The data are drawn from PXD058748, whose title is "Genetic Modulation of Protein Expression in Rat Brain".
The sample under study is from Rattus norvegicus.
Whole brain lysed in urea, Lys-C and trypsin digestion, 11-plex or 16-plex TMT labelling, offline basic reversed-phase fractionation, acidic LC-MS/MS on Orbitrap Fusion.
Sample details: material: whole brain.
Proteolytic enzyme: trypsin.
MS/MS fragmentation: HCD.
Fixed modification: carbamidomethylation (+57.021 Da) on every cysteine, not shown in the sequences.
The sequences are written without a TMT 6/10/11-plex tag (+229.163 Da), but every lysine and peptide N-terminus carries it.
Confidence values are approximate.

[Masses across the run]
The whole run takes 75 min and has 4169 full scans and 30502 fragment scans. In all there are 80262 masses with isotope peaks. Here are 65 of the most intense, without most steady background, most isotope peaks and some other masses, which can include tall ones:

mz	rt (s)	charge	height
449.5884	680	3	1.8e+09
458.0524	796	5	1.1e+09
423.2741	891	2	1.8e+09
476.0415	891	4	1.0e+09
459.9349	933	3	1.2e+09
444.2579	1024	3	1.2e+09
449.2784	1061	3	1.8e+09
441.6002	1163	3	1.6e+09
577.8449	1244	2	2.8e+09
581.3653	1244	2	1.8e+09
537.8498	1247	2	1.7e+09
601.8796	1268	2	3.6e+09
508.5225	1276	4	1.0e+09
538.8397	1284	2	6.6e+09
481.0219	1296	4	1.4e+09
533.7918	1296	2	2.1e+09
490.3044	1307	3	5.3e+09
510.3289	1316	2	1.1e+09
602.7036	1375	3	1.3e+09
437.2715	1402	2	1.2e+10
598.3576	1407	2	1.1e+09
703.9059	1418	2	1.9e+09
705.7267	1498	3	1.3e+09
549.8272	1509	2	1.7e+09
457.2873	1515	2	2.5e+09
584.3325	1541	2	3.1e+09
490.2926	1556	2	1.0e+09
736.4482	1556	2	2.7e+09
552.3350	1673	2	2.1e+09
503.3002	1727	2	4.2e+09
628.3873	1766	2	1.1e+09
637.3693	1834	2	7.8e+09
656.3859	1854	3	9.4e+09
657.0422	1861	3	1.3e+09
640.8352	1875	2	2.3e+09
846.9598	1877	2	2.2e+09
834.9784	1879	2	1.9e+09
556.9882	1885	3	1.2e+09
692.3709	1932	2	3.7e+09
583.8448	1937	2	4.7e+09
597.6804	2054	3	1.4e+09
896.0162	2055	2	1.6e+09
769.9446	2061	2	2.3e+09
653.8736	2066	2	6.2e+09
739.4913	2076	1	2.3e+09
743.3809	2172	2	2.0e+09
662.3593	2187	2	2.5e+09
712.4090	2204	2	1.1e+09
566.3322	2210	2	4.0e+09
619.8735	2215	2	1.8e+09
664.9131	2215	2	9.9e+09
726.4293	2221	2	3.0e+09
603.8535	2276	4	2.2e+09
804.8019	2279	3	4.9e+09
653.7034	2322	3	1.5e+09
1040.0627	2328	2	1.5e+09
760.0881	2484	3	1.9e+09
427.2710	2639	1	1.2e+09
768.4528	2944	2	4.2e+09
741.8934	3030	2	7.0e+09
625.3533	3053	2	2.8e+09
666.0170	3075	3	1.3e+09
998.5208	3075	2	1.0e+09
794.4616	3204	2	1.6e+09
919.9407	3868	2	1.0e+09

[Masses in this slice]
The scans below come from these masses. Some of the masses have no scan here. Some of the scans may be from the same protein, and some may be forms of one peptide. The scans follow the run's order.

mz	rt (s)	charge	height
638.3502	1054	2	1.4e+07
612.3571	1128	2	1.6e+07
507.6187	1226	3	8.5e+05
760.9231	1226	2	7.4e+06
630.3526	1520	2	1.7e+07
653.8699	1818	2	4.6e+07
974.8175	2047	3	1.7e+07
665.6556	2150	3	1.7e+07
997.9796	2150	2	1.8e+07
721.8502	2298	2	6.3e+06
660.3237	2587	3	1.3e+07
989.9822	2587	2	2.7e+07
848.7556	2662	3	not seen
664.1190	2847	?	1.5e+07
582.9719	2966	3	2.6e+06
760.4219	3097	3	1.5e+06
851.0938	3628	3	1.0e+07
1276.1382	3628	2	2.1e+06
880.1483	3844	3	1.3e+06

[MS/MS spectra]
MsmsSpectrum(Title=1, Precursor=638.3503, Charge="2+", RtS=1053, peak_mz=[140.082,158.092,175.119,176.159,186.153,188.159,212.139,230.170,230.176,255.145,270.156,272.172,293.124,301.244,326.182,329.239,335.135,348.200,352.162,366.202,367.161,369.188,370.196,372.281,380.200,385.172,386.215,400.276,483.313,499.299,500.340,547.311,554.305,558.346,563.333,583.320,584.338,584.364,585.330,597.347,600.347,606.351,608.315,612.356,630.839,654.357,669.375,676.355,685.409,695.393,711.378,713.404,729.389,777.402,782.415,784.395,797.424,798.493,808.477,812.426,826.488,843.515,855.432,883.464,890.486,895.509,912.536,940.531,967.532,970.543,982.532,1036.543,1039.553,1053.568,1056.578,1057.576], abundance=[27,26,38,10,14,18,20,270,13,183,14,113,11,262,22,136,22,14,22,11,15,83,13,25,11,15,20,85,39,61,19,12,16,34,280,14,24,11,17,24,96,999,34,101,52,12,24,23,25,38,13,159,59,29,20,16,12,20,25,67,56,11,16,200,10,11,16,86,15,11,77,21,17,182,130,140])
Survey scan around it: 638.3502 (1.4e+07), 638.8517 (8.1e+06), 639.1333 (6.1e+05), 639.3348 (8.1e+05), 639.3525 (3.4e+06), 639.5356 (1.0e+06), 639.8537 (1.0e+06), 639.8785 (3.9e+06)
Sequence: VAM[+15.9949]ETINPR (prob. 99%)
Source protein: Elongator complex protein 1 (Elp1, Q8VHU4)
Annotation: y_1 (175.12), y_2 (272.17), y_3 (386.22), y_4 (499.30), y_5 (600.35), y_6 (729.39), b_1 (329.24), b_2 (400.28), b_3 (547.31), b_4 (676.36), b_5 (777.40), b_6 (890.49), y_1-NH3 (158.09), y_2-NH3 (255.15), y_3-NH3 (369.19), y_5-NH3 (583.32), y_6-H2O (711.38), y_7-CH4SO (812.43), y_8-CH4SO (883.46), b_3-CH4SO (483.31), b_4-CH4SO (612.36), b_5-CH4SO (713.40), b_6-CH4SO (826.49), b_7-CH4SO (940.53), a_1 (301.24), a_2 (372.28), precursor-CH4SO++ (606.35), whole tag (230.17)

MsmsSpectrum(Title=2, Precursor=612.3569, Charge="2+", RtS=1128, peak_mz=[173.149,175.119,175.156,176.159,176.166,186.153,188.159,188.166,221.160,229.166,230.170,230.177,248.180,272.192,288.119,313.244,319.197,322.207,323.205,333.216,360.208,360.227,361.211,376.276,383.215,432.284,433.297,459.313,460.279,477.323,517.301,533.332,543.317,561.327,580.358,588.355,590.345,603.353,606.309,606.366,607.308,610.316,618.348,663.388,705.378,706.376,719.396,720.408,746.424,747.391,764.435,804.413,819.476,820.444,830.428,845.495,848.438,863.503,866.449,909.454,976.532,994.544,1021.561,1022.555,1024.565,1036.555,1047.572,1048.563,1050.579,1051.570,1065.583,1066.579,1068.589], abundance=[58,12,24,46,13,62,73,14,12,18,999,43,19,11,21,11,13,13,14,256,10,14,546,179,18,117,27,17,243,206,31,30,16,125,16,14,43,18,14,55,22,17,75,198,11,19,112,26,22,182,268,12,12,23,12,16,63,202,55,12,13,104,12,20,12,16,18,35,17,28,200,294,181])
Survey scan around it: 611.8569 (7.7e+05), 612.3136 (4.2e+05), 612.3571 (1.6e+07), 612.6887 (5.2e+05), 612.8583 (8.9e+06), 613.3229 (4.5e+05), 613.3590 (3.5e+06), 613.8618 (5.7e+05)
Sequence: unknown

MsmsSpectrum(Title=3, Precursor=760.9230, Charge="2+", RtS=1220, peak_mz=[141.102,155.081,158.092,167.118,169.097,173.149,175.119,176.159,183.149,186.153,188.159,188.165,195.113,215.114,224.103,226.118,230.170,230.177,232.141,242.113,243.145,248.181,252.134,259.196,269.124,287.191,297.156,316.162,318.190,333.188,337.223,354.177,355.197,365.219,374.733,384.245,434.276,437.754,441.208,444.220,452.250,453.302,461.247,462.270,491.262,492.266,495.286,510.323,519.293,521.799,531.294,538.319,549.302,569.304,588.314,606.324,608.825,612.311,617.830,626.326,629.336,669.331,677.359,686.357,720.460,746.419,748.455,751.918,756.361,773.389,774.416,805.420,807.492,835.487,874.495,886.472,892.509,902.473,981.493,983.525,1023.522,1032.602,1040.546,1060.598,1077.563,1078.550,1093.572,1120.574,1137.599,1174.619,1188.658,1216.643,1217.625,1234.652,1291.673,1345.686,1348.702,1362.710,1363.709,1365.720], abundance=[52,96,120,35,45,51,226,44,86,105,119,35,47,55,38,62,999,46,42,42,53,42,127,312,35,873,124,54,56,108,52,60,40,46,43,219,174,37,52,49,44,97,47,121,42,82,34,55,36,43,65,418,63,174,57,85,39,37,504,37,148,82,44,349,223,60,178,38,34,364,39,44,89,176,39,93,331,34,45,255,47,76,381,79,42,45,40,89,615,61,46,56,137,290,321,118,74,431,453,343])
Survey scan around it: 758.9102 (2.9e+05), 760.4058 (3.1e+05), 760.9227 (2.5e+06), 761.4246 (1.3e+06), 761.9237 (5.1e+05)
Sequence: GPPGPLSGPAQTGR (prob. 99%)
Source protein: non-specific serine/threonine protein kinase (Aatk, D4ABZ3)
Annotation: y_1 (175.12), y_2 (232.14), y_3 (333.19), y_4 (461.25), y_6 (629.34), y_7 (686.36), y_8 (773.39), y_9 (886.47), y_10 (983.53), y_10++ (492.27), y_11 (1040.55), y_12 (1137.60), y_12++ (569.30), y_13 (1234.65), y_13++ (617.83), b_1 (287.19), b_2 (384.25), b_4 (538.32), b_6 (748.46), b_7 (835.49), b_8 (892.51), b_10 (1060.60), b_11 (1188.66), y_1-NH3 (158.09), y_2-NH3 (215.11), y_3-NH3 (316.16), y_4-NH3 (444.22), y_6-NH3 (612.31), y_7-NH3 (669.33), y_8-NH3 (756.36), y_11-NH3 (1023.52), y_12-NH3 (1120.57), y_13-H2O (1216.64), y_13-NH3 (1217.63), y_13-H2O++ (608.83), b_8-H2O (874.50), a_1 (259.20), a_3 (453.30), a_4 (510.32), a_6 (720.46), a_7 (807.49), a_10 (1032.60), precursor-H2O++ (751.92), int(PA-CO) (141.10), int(PG) (155.08), int(PP-CO) (167.12), int(PA) (169.10), int(PP) (195.11), int(SGP-H2O) (224.10), int(GPA) (226.12), int(SGP) (242.11), int(PPG) (252.13), int(PAQ) (297.16), int(GPAQ) (354.18), int(GPLS) (355.20), int(PGPL) (365.22), int(PGPLS) (452.25), int(PPGPL) (462.27), int(PPGPLS) (549.30), whole tag (230.17)

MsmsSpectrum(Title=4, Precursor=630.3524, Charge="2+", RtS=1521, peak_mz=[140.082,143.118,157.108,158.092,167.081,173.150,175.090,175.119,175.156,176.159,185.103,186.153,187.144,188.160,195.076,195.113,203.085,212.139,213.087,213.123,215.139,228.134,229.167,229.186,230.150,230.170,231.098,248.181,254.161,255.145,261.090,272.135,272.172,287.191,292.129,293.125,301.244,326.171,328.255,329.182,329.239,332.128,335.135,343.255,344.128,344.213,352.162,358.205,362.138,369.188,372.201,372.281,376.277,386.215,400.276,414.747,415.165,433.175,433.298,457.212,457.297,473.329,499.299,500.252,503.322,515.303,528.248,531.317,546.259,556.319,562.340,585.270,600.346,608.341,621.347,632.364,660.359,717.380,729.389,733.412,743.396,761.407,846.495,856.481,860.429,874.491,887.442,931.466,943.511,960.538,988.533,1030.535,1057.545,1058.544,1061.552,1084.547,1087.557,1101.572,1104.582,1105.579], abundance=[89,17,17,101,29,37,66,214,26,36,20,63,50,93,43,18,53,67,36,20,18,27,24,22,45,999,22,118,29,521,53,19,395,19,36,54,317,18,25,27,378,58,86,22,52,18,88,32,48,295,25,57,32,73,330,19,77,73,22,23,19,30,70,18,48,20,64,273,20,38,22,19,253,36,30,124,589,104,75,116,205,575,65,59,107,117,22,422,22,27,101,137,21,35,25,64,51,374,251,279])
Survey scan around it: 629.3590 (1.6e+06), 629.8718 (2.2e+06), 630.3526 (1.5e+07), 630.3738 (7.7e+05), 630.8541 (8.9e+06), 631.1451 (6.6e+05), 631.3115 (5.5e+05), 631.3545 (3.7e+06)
Relative to scan 1, this peptide measures about 16.00 Da lighter. Recurring here: that scan's b_1, b_2, y_1, y_2, y_3, y_4, y_5 and y_6. Moved by the same mass: scan 1's b_3 to 531.32, b_4 to 660.36, b_5 to 761.41, b_6 to 874.49.
Sequence: VAMETINPR (prob. 99%)
Source protein: Elongator complex protein 1 (Elp1, Q8VHU4)
Annotation: y_1 (175.12), y_2 (272.17), y_3 (386.22), y_4 (499.30), y_5 (600.35), y_6 (729.39), y_7 (860.43), y_8 (931.47), b_1 (329.24), b_2 (400.28), b_3 (531.32), b_4 (660.36), b_5 (761.41), b_6 (874.49), b_7 (988.53), y_1-H2O (157.11), y_1-NH3 (158.09), y_2-H2O (254.16), y_2-NH3 (255.15), y_3-NH3 (369.19), b_5-H2O (743.40), b_6-H2O (856.48), a_1 (301.24), a_2 (372.28), a_3 (503.32), a_4 (632.36), a_5 (733.41), a_6 (846.50), a_7 (960.54), precursor-H2O++ (621.35), int(AM-CO) (175.09), int(TI-CO) (187.14), int(AM) (203.09), int(ET-H2O) (213.09), int(TI) (215.14), int(IN) (228.13), int(ET) (231.10), int(ME) (261.09), int(TIN) (329.18), int(AME) (332.13), int(MET-H2O) (344.13), int(MET) (362.14), int(AMET) (433.18), whole tag (230.17)

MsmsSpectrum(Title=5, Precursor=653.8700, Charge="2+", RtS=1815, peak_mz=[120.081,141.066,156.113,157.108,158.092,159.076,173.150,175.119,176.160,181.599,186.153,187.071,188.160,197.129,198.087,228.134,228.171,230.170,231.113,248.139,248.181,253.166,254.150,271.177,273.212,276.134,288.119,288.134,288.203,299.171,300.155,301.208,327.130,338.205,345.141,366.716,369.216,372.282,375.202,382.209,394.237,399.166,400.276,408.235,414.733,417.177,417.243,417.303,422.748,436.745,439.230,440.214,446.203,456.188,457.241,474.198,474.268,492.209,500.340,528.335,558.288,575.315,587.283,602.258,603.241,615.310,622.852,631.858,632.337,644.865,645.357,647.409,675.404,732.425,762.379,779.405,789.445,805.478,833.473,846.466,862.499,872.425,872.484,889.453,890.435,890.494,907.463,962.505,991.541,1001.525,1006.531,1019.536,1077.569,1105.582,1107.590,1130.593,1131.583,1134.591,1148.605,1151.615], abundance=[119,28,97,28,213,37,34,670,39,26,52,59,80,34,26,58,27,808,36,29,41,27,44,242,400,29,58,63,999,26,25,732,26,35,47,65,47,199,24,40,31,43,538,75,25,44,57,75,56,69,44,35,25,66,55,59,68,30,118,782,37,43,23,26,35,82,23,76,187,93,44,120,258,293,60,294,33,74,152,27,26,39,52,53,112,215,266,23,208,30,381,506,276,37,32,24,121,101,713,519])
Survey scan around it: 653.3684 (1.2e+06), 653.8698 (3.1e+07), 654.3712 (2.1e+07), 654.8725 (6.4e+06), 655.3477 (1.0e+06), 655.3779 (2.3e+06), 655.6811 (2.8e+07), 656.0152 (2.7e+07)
Sequence: AVQFGTGELR (prob. 99%)
Source protein: KIF-binding protein (Kifbp, Q4G074)
Annotation: y_1 (175.12), y_2 (288.20), y_3 (417.24), y_4 (474.27), y_5 (575.32), y_6 (632.34), y_7 (779.41), y_8 (907.46), y_9 (1006.53), b_1 (301.21), b_2 (400.28), b_3 (528.34), b_4 (675.40), b_5 (732.43), b_6 (833.47), b_7 (890.49), b_8 (1019.54), y_1-H2O (157.11), y_1-NH3 (158.09), y_2-NH3 (271.18), y_4-NH3 (457.24), y_5-NH3 (558.29), y_6-NH3 (615.31), y_7-NH3 (762.38), y_8-H2O (889.45), y_8-NH3 (890.44), b_7-H2O (872.48), b_8-H2O (1001.53), a_1 (273.21), a_2 (372.28), a_3 (500.34), a_4 (647.41), a_6 (805.48), a_7 (862.50), a_8 (991.54), precursor-H2O++ (644.87), precursor-NH3++ (645.36), int(GT-H2O) (141.07), int(GT) (159.08), int(GE) (187.07), int(VQ) (228.13), int(QF-CO) (248.14), int(QF) (276.13), int(TGE) (288.12), int(GEL) (300.16), int(GTGE) (345.14), int(VQF) (375.20), imm(F) (120.08), whole tag (230.17)

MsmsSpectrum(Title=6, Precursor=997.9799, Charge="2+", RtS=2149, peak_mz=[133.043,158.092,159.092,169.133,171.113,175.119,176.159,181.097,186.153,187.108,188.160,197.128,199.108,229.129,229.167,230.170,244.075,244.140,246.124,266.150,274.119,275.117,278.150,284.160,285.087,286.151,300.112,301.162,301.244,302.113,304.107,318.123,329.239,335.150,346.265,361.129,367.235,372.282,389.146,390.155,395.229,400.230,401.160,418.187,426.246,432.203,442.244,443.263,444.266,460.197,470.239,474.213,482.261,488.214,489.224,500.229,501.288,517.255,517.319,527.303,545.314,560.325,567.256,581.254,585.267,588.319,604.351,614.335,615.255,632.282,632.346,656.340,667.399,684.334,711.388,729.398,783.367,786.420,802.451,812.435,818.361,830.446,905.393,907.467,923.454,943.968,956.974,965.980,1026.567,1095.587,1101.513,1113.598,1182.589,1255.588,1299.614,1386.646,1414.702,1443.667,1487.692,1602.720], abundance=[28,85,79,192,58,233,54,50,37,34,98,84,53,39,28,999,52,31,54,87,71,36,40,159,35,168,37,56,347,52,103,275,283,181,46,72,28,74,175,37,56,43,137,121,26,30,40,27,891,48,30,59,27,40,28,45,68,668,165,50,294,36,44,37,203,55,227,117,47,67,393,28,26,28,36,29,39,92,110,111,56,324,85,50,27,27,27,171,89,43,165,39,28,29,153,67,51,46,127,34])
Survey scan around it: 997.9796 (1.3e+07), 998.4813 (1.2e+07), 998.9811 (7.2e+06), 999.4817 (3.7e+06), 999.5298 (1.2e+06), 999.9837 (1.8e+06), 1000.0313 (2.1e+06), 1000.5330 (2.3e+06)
Sequence: VDTSPTPVSWDVM[+15.9949]CR (prob. 99%)
Source protein: NADH dehydrogenase [ubiquinone] 1 beta subcomplex subunit 8, mitochondrial (Ndufb8, B2RYS8)
Annotation: y_1 (175.12), y_2 (335.15), y_4 (581.25), b_1 (329.24), b_2 (444.27), b_3 (545.31), b_4 (632.35), b_5 (729.40), b_6 (830.45), b_8 (1026.57), b_9 (1113.60), b_11 (1414.70), y_1-NH3 (158.09), y_2-NH3 (318.12), y_3-CH4SO (418.19), y_4-CH4SO (517.26), y_5-CH4SO (632.28), y_6-CH4SO (818.36), y_7-CH4SO (905.39), y_9-CH4SO (1101.51), y_11-CH4SO (1299.61), y_12-CH4SO (1386.65), y_13-CH4SO (1487.69), y_14-CH4SO (1602.72), b_3-H2O (527.30), b_4-H2O (614.34), b_5-H2O (711.39), b_6-H2O (812.44), b_9-H2O (1095.59), a_1 (301.24), a_3 (517.32), a_4 (604.35), a_6 (802.45), precursor-CH4SO++ (965.98), int(PVS-H2O) (266.15), int(PVS) (284.16), int(SWD) (389.15), int(PTPV) (395.23), int(PVSW) (470.24), int(PTPVS) (482.26), int(VSWD) (488.21), int(PVSWD) (585.27), int(PVSWDV) (684.33), imm(C(cam)) (133.04), imm(W) (159.09), whole tag (230.17)

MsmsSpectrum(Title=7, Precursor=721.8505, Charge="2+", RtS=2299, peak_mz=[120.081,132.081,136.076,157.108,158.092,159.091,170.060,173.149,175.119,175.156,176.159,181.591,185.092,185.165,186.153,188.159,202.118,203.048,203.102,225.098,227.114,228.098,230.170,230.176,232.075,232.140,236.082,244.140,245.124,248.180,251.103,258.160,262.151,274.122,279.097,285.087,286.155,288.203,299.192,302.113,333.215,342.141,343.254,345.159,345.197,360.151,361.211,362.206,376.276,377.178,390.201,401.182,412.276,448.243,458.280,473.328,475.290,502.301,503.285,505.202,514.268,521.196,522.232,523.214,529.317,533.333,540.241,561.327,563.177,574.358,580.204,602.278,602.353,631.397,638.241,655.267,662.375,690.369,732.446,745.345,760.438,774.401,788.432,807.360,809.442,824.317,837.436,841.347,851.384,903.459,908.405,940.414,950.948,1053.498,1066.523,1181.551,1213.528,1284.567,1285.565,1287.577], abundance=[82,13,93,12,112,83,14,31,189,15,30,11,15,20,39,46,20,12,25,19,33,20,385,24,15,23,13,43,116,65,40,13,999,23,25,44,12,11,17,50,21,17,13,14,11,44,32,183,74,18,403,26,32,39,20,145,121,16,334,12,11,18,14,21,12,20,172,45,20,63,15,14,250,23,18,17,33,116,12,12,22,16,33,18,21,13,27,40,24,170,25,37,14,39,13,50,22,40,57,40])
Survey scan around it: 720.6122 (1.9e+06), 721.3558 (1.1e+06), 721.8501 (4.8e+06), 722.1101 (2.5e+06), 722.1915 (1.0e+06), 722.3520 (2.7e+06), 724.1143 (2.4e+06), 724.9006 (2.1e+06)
Sequence: CLVWDYDSR (prob. 99%)
Source protein: Copine-7 (Cpne7, H1UBN0)
Annotation: y_1 (175.12), y_2 (262.15), y_3 (377.18), y_4 (540.24), y_5 (655.27), y_6 (841.35), y_7 (940.41), y_8 (1053.50), b_1 (390.20), b_2 (503.29), b_3 (602.35), b_4 (788.43), b_5 (903.46), b_6 (1066.52), b_7 (1181.55), y_1-H2O (157.11), y_1-NH3 (158.09), y_2-H2O (244.14), y_2-NH3 (245.12), y_3-NH3 (360.15), y_4-H2O (522.23), y_4-NH3 (523.21), y_5-NH3 (638.24), y_6-NH3 (824.32), a_1 (362.21), a_2 (475.29), a_3 (574.36), a_4 (760.44), int(DY-CO) (251.10), int(VW-CO) (258.16), int(DY) (279.10), int(VW) (286.16), int(WD) (302.11), int(VWD) (401.18), int(LVWD) (514.27), int(WDYD) (580.20), imm(Y) (136.08), imm(W) (159.09), whole tag (230.17)

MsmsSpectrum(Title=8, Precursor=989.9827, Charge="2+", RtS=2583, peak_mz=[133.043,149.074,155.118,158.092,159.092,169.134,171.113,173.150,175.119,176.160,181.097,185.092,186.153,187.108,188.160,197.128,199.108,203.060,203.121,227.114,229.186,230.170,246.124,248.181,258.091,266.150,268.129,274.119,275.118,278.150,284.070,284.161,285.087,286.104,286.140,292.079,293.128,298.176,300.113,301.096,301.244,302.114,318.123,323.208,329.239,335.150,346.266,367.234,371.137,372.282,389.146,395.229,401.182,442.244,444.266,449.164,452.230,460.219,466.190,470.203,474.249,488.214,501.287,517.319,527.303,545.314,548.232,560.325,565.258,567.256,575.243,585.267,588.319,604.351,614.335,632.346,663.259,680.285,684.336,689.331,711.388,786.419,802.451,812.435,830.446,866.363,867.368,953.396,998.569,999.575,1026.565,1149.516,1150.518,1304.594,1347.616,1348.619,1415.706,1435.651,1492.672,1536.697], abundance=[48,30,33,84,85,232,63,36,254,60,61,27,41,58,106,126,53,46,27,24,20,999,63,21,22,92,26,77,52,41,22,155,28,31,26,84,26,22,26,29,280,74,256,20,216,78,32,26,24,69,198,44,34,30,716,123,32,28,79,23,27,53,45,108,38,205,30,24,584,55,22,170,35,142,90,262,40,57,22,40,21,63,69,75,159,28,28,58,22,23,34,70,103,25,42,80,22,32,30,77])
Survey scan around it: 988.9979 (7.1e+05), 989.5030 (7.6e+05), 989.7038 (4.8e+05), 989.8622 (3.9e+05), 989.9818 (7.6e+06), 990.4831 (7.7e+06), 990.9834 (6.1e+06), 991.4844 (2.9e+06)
Against scan 6, the neutral mass is about 15.99 Da lighter. Shared peaks include that scan's b_1, b_2, b_3, b_4, b_6, b_8, y_1 and y_2. Shifted by that mass: that scan's y_4 to 565.26.
Sequence: VDTSPTPVSWDVMCR (prob. 99%)
Source protein: NADH dehydrogenase [ubiquinone] 1 beta subcomplex subunit 8, mitochondrial (Ndufb8, B2RYS8)
Annotation: y_1 (175.12), y_2 (335.15), y_3 (466.19), y_4 (565.26), y_5 (680.29), y_6 (866.36), y_7 (953.40), y_9 (1149.52), y_11 (1347.62), b_1 (329.24), b_2 (444.27), b_3 (545.31), b_4 (632.35), b_6 (830.45), b_8 (1026.57), y_1-NH3 (158.09), y_2-NH3 (318.12), y_3-NH3 (449.16), y_4-NH3 (548.23), y_5-NH3 (663.26), b_3-H2O (527.30), b_4-H2O (614.34), b_5-H2O (711.39), b_6-H2O (812.44), a_1 (301.24), a_3 (517.32), a_4 (604.35), a_6 (802.45), a_8 (998.57), int(PV-CO) (169.13), int(PT-CO) (171.11), int(PT-H2O) (181.10), int(SP) (185.09), int(VS) (187.11), int(PV) (197.13), int(PT) (199.11), int(SW-CO) (246.12), int(PVS-H2O) (266.15), int(TSP-H2O) (268.13), int(SW) (274.12), int(PVS) (284.16), int(TSP) (286.14), int(MC) (292.08), int(TPV) (298.18), int(WD) (302.11), int(SWD-H2O) (371.14), int(SWD) (389.15), int(PTPV) (395.23), int(WDV) (401.18), int(VSWD) (488.21), int(PVSWD) (585.27), int(PVSWDV) (684.34), imm(C(cam)) (133.04), imm(W) (159.09), whole tag (230.17), y_6 13C (867.37), a_8 13C (999.58)

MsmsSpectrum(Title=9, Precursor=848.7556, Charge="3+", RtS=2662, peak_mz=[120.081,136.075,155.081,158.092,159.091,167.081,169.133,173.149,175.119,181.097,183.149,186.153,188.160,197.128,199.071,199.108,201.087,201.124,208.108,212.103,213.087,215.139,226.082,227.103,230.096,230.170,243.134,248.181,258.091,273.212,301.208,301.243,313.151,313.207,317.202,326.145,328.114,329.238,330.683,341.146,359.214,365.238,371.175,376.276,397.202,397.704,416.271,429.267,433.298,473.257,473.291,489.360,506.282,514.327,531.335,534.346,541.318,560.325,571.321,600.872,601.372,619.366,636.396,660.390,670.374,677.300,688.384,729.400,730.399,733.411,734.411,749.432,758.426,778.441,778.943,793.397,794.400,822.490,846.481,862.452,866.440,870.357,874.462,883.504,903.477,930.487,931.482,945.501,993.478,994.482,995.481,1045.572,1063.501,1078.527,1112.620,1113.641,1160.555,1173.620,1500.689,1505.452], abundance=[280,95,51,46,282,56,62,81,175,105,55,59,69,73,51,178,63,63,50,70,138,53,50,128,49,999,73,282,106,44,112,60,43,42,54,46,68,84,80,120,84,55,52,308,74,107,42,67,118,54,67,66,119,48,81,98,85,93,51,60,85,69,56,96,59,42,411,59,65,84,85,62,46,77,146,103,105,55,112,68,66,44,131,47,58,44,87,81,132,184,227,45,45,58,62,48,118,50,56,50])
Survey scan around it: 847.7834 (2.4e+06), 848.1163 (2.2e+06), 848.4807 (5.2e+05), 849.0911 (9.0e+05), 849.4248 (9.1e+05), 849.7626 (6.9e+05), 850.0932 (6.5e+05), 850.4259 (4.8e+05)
Sequence: SVGSQWAVPENPCLINECVR (prob. 99%)
Source protein: von Willebrand factor (Vwf, F1M957)
Annotation: y_1 (175.12), y_5 (677.30), y_7 (903.48), y_8 (1063.50), y_9 (1160.56), y_12 (1500.69), b_1 (317.20), b_2 (416.27), b_3 (473.29), b_4 (560.33), b_5 (688.38), b_6 (874.46), b_7 (945.50), y_1-NH3 (158.09), b_5-H2O (670.37), a_5 (660.39), imm(W) (159.09), whole tag (230.17)
Further peaks fit a co-eluting peptide: VTTM[+15.9949]DAELEFAIQPNTTGK, 3+, precursor 847.45. Ions: y_1 (376.28), y_2 (433.30), b_3 (531.34), y_3 (534.35), y_5 (749.43), b_5 (793.40), b_7 (993.48)

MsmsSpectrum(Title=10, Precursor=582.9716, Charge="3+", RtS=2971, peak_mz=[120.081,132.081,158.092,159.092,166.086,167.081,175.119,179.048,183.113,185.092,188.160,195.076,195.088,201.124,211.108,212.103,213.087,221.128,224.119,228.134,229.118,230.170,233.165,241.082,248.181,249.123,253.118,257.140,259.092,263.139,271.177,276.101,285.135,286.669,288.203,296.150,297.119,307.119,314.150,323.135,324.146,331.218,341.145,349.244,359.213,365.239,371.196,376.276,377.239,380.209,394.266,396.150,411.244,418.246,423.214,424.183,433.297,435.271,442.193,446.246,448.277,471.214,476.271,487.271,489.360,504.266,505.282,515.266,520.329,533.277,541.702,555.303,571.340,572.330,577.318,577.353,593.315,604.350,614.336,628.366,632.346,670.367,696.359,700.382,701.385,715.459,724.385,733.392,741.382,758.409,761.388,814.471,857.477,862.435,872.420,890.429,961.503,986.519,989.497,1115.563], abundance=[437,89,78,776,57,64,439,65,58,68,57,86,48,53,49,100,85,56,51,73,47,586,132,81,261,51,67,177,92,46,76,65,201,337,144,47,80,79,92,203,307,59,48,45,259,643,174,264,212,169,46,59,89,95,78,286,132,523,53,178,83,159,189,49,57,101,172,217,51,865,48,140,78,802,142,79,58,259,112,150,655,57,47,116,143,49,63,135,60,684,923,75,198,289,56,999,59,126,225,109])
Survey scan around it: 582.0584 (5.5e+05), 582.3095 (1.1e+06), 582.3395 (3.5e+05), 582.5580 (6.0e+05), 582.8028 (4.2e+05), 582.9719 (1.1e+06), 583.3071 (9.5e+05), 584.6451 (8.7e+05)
Sequence: ESSVEEVWHFLR (prob. 99%)
Source protein: inorganic diphosphatase (Ppa2, D4A830)
Annotation: y_1 (175.12), y_2 (288.20), y_3 (435.27), y_4 (572.33), y_4++ (286.67), y_5 (758.41), y_6 (857.48), y_7 (986.52), y_8 (1115.56), b_1 (359.21), b_2 (446.25), b_3 (533.28), b_4 (632.35), b_5 (761.39), b_6 (890.43), b_7 (989.50), y_1-NH3 (158.09), y_2-NH3 (271.18), y_4-NH3 (555.30), y_5-NH3 (741.38), y_5-NH3++ (371.20), b_3-H2O (515.27), b_4-H2O (614.34), b_6-H2O (872.42), a_1 (331.22), a_2 (418.25), a_3 (505.28), a_4 (604.35), a_5 (733.39), a_6 (862.44), a_7 (961.50), int(VE-CO) (201.12), int(VE-H2O) (211.11), int(VE) (229.12), int(EE-H2O) (241.08), int(HF-CO) (257.14), int(EE) (259.09), int(HF) (285.14), int(WH-CO) (296.15), int(WH) (324.15), int(VWH) (423.21), int(WHF) (471.21), imm(F) (120.08), imm(W) (159.09), whole tag (230.17)

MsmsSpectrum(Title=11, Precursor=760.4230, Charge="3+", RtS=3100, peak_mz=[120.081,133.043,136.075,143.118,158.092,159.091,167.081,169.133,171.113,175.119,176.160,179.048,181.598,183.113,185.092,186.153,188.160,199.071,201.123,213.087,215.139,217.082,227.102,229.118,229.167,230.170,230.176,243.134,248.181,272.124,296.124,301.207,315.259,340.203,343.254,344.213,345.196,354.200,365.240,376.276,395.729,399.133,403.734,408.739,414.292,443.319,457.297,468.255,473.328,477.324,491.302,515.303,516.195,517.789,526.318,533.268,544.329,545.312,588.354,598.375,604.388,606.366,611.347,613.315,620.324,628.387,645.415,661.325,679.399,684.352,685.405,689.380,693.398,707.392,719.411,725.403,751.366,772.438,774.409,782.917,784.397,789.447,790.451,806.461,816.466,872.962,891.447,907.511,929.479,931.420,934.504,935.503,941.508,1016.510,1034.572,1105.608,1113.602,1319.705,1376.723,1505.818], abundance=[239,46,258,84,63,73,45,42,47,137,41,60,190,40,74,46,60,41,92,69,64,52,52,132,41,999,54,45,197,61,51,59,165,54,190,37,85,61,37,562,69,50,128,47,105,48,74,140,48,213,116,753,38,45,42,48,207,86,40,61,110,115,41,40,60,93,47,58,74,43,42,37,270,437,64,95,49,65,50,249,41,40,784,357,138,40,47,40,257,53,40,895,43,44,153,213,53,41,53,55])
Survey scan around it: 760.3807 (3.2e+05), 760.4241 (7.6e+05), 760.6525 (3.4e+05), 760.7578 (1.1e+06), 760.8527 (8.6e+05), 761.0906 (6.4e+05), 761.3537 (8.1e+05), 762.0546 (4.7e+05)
Sequence: INSYVEVAVDGLPSETK (prob. 99%)
Source protein: E3 ubiquitin-protein ligase (Wwp2, A0ABK0LVG9)
Annotation: y_1 (376.28), y_2 (477.32), y_3 (606.37), y_4 (693.40), y_5 (790.45), y_5++ (395.73), b_1 (343.25), b_2 (457.30), b_3 (544.33), b_4 (707.39), b_5 (806.46), b_6 (935.50), b_7 (1034.57), b_8 (1105.61), b_10 (1319.71), b_11 (1376.72), y_3-H2O (588.35), y_5-H2O (772.44), b_3-H2O (526.32), b_4-H2O (689.38), a_1 (315.26), a_4 (679.40), a_6 (907.51), int(VA-CO) (143.12), int(PS-H2O) (167.08), int(VA) (171.11), int(PS) (185.09), int(SE-H2O) (199.07), int(VE-CO) (201.12), int(SE) (217.08), int(VE) (229.12), int(VDG) (272.12), imm(Y) (136.08), whole tag (230.17)

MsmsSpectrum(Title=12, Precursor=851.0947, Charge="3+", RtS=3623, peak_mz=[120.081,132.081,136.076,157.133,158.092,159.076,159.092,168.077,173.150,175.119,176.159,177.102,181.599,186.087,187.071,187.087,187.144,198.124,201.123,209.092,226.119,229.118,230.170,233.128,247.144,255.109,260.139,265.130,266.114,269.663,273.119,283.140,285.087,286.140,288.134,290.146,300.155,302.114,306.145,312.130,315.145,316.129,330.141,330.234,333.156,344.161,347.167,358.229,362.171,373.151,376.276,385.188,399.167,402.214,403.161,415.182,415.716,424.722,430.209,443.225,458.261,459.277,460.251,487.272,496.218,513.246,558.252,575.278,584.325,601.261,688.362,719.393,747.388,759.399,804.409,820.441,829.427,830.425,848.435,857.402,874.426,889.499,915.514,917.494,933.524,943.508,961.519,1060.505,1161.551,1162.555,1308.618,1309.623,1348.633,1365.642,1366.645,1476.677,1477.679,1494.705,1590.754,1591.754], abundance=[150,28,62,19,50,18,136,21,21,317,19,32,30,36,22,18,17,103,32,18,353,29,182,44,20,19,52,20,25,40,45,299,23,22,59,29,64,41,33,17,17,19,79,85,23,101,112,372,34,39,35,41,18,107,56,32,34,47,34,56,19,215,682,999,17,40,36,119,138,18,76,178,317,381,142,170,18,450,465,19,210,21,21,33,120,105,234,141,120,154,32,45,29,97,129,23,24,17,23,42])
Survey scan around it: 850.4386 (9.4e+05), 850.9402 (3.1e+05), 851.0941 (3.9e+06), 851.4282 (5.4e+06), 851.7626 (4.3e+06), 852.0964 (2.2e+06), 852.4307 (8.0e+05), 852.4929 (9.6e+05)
Sequence: QEPYTLPQGFTWDALDLGDR (prob. 99%)
Source protein: Glycylpeptide N-tetradecanoyltransferase 1 (Nmt1, Q8K1Q0)
Annotation: y_1 (175.12), y_2 (290.15), y_3 (347.17), y_4 (460.25), y_5 (575.28), y_6 (688.36), y_7 (759.40), y_8 (874.43), y_9 (1060.51), y_10 (1161.55), y_11 (1308.62), y_12 (1365.64), y_14 (1590.75), b_1 (358.23), b_2 (487.27), b_3 (584.33), b_4 (747.39), b_5 (848.44), b_6 (961.52), y_1-NH3 (158.09), y_2-NH3 (273.12), y_3-NH3 (330.14), y_4-NH3 (443.23), y_5-NH3 (558.25), y_8-NH3 (857.40), y_13-NH3 (1476.68), b_5-H2O (830.43), b_6-H2O (943.51), a_1 (330.23), a_2 (459.28), a_4 (719.39), a_5 (820.44), a_6 (933.52), int(DA-CO) (159.08), int(QG) (186.09), int(DA) (187.07), int(PQ-CO) (198.12), int(LD-CO) (201.12), int(PQ) (226.12), int(LD) (229.12), int(TW-CO) (260.14), int(PQG) (283.14), int(DLG) (286.14), int(TW) (288.13), int(DAL) (300.16), int(WD) (302.11), int(GFT) (306.15), int(QGF) (333.16), int(PYT-H2O) (344.16), int(PYT) (362.17), int(WDA) (373.15), int(TWD) (403.16), int(DALD) (415.18), int(PQGF) (430.21), imm(F) (120.08), imm(Y) (136.08), imm(W) (159.09), whole tag (230.17), y_10 13C (1162.56), y_11 13C (1309.62), y_12 13C (1366.65), y_13-NH3 13C (1477.68), y_14 13C (1591.75)

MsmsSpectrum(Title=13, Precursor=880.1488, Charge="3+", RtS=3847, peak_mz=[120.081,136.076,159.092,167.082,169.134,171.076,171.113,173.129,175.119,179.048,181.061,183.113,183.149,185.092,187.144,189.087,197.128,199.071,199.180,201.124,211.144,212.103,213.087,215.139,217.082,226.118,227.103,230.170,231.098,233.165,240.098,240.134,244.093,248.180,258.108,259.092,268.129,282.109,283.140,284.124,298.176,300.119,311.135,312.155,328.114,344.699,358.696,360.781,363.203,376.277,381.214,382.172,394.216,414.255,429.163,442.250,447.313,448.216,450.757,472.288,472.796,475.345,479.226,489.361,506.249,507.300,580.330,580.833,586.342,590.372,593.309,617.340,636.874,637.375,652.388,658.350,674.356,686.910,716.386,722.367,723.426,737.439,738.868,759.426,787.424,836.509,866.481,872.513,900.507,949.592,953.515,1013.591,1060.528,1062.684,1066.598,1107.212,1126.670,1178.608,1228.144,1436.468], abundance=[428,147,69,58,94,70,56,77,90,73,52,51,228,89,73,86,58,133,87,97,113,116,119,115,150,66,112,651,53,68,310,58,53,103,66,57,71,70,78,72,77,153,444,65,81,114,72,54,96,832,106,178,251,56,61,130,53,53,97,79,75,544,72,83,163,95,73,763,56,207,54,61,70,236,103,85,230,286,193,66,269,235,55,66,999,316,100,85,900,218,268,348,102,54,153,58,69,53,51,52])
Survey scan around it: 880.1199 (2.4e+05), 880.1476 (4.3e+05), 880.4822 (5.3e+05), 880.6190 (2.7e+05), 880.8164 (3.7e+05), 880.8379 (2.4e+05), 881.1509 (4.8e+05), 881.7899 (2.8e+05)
Sequence: M[+15.9949]EPIAIIITDTEISEFDVK (prob. 99%)
Source protein: A-kinase anchoring protein 5 (Akap5, A0ABK0M644)
Annotation: y_1 (376.28), y_2 (475.35), y_3 (590.37), y_4 (737.44), y_5 (866.48), y_6 (953.52), y_7 (1066.60), b_2 (506.25), b_4 (716.39), b_5 (787.42), b_6 (900.51), b_7 (1013.59), b_8 (1126.67), y_8-NH3 (1178.61), b_2-CH4SO (442.25), b_4-CH4SO (652.39), b_5-CH4SO (723.43), b_6-CH4SO (836.51), b_7-CH4SO (949.59), b_8-CH4SO (1062.68), a_5 (759.43), a_6 (872.51), imm(F) (120.08), whole tag (230.17)

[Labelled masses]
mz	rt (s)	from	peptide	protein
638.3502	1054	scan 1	VAM[+15.9949]ETINPR	Elp1
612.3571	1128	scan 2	unlabelled	-
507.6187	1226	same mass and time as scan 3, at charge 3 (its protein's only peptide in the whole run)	GPPGPLSGPAQTGR	Aatk (rests on one peptide)
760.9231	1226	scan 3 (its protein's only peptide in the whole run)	GPPGPLSGPAQTGR	Aatk (rests on one peptide)
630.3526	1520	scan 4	VAMETINPR	Elp1
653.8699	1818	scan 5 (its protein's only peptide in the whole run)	AVQFGTGELR	Kifbp (rests on one peptide)
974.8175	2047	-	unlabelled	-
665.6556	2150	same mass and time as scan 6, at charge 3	VDTSPTPVSWDVM[+15.9949]CR	Ndufb8
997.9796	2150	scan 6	VDTSPTPVSWDVM[+15.9949]CR	Ndufb8
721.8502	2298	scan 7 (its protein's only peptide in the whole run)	CLVWDYDSR	Cpne7 (rests on one peptide)
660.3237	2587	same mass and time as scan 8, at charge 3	VDTSPTPVSWDVMCR	Ndufb8
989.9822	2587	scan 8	VDTSPTPVSWDVMCR	Ndufb8
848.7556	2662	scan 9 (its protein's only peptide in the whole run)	SVGSQWAVPENPCLINECVR	Vwf (rests on one peptide)
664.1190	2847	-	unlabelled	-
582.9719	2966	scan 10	ESSVEEVWHFLR	Ppa2
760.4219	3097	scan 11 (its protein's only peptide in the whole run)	INSYVEVAVDGLPSETK	Wwp2 (rests on one peptide)
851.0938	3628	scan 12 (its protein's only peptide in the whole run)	QEPYTLPQGFTWDALDLGDR	Nmt1 (rests on one peptide)
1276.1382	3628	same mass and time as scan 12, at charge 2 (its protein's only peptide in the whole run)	QEPYTLPQGFTWDALDLGDR	Nmt1 (rests on one peptide)
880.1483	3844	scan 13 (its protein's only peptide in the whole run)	M[+15.9949]EPIAIIITDTEISEFDVK	Akap5 (rests on one peptide)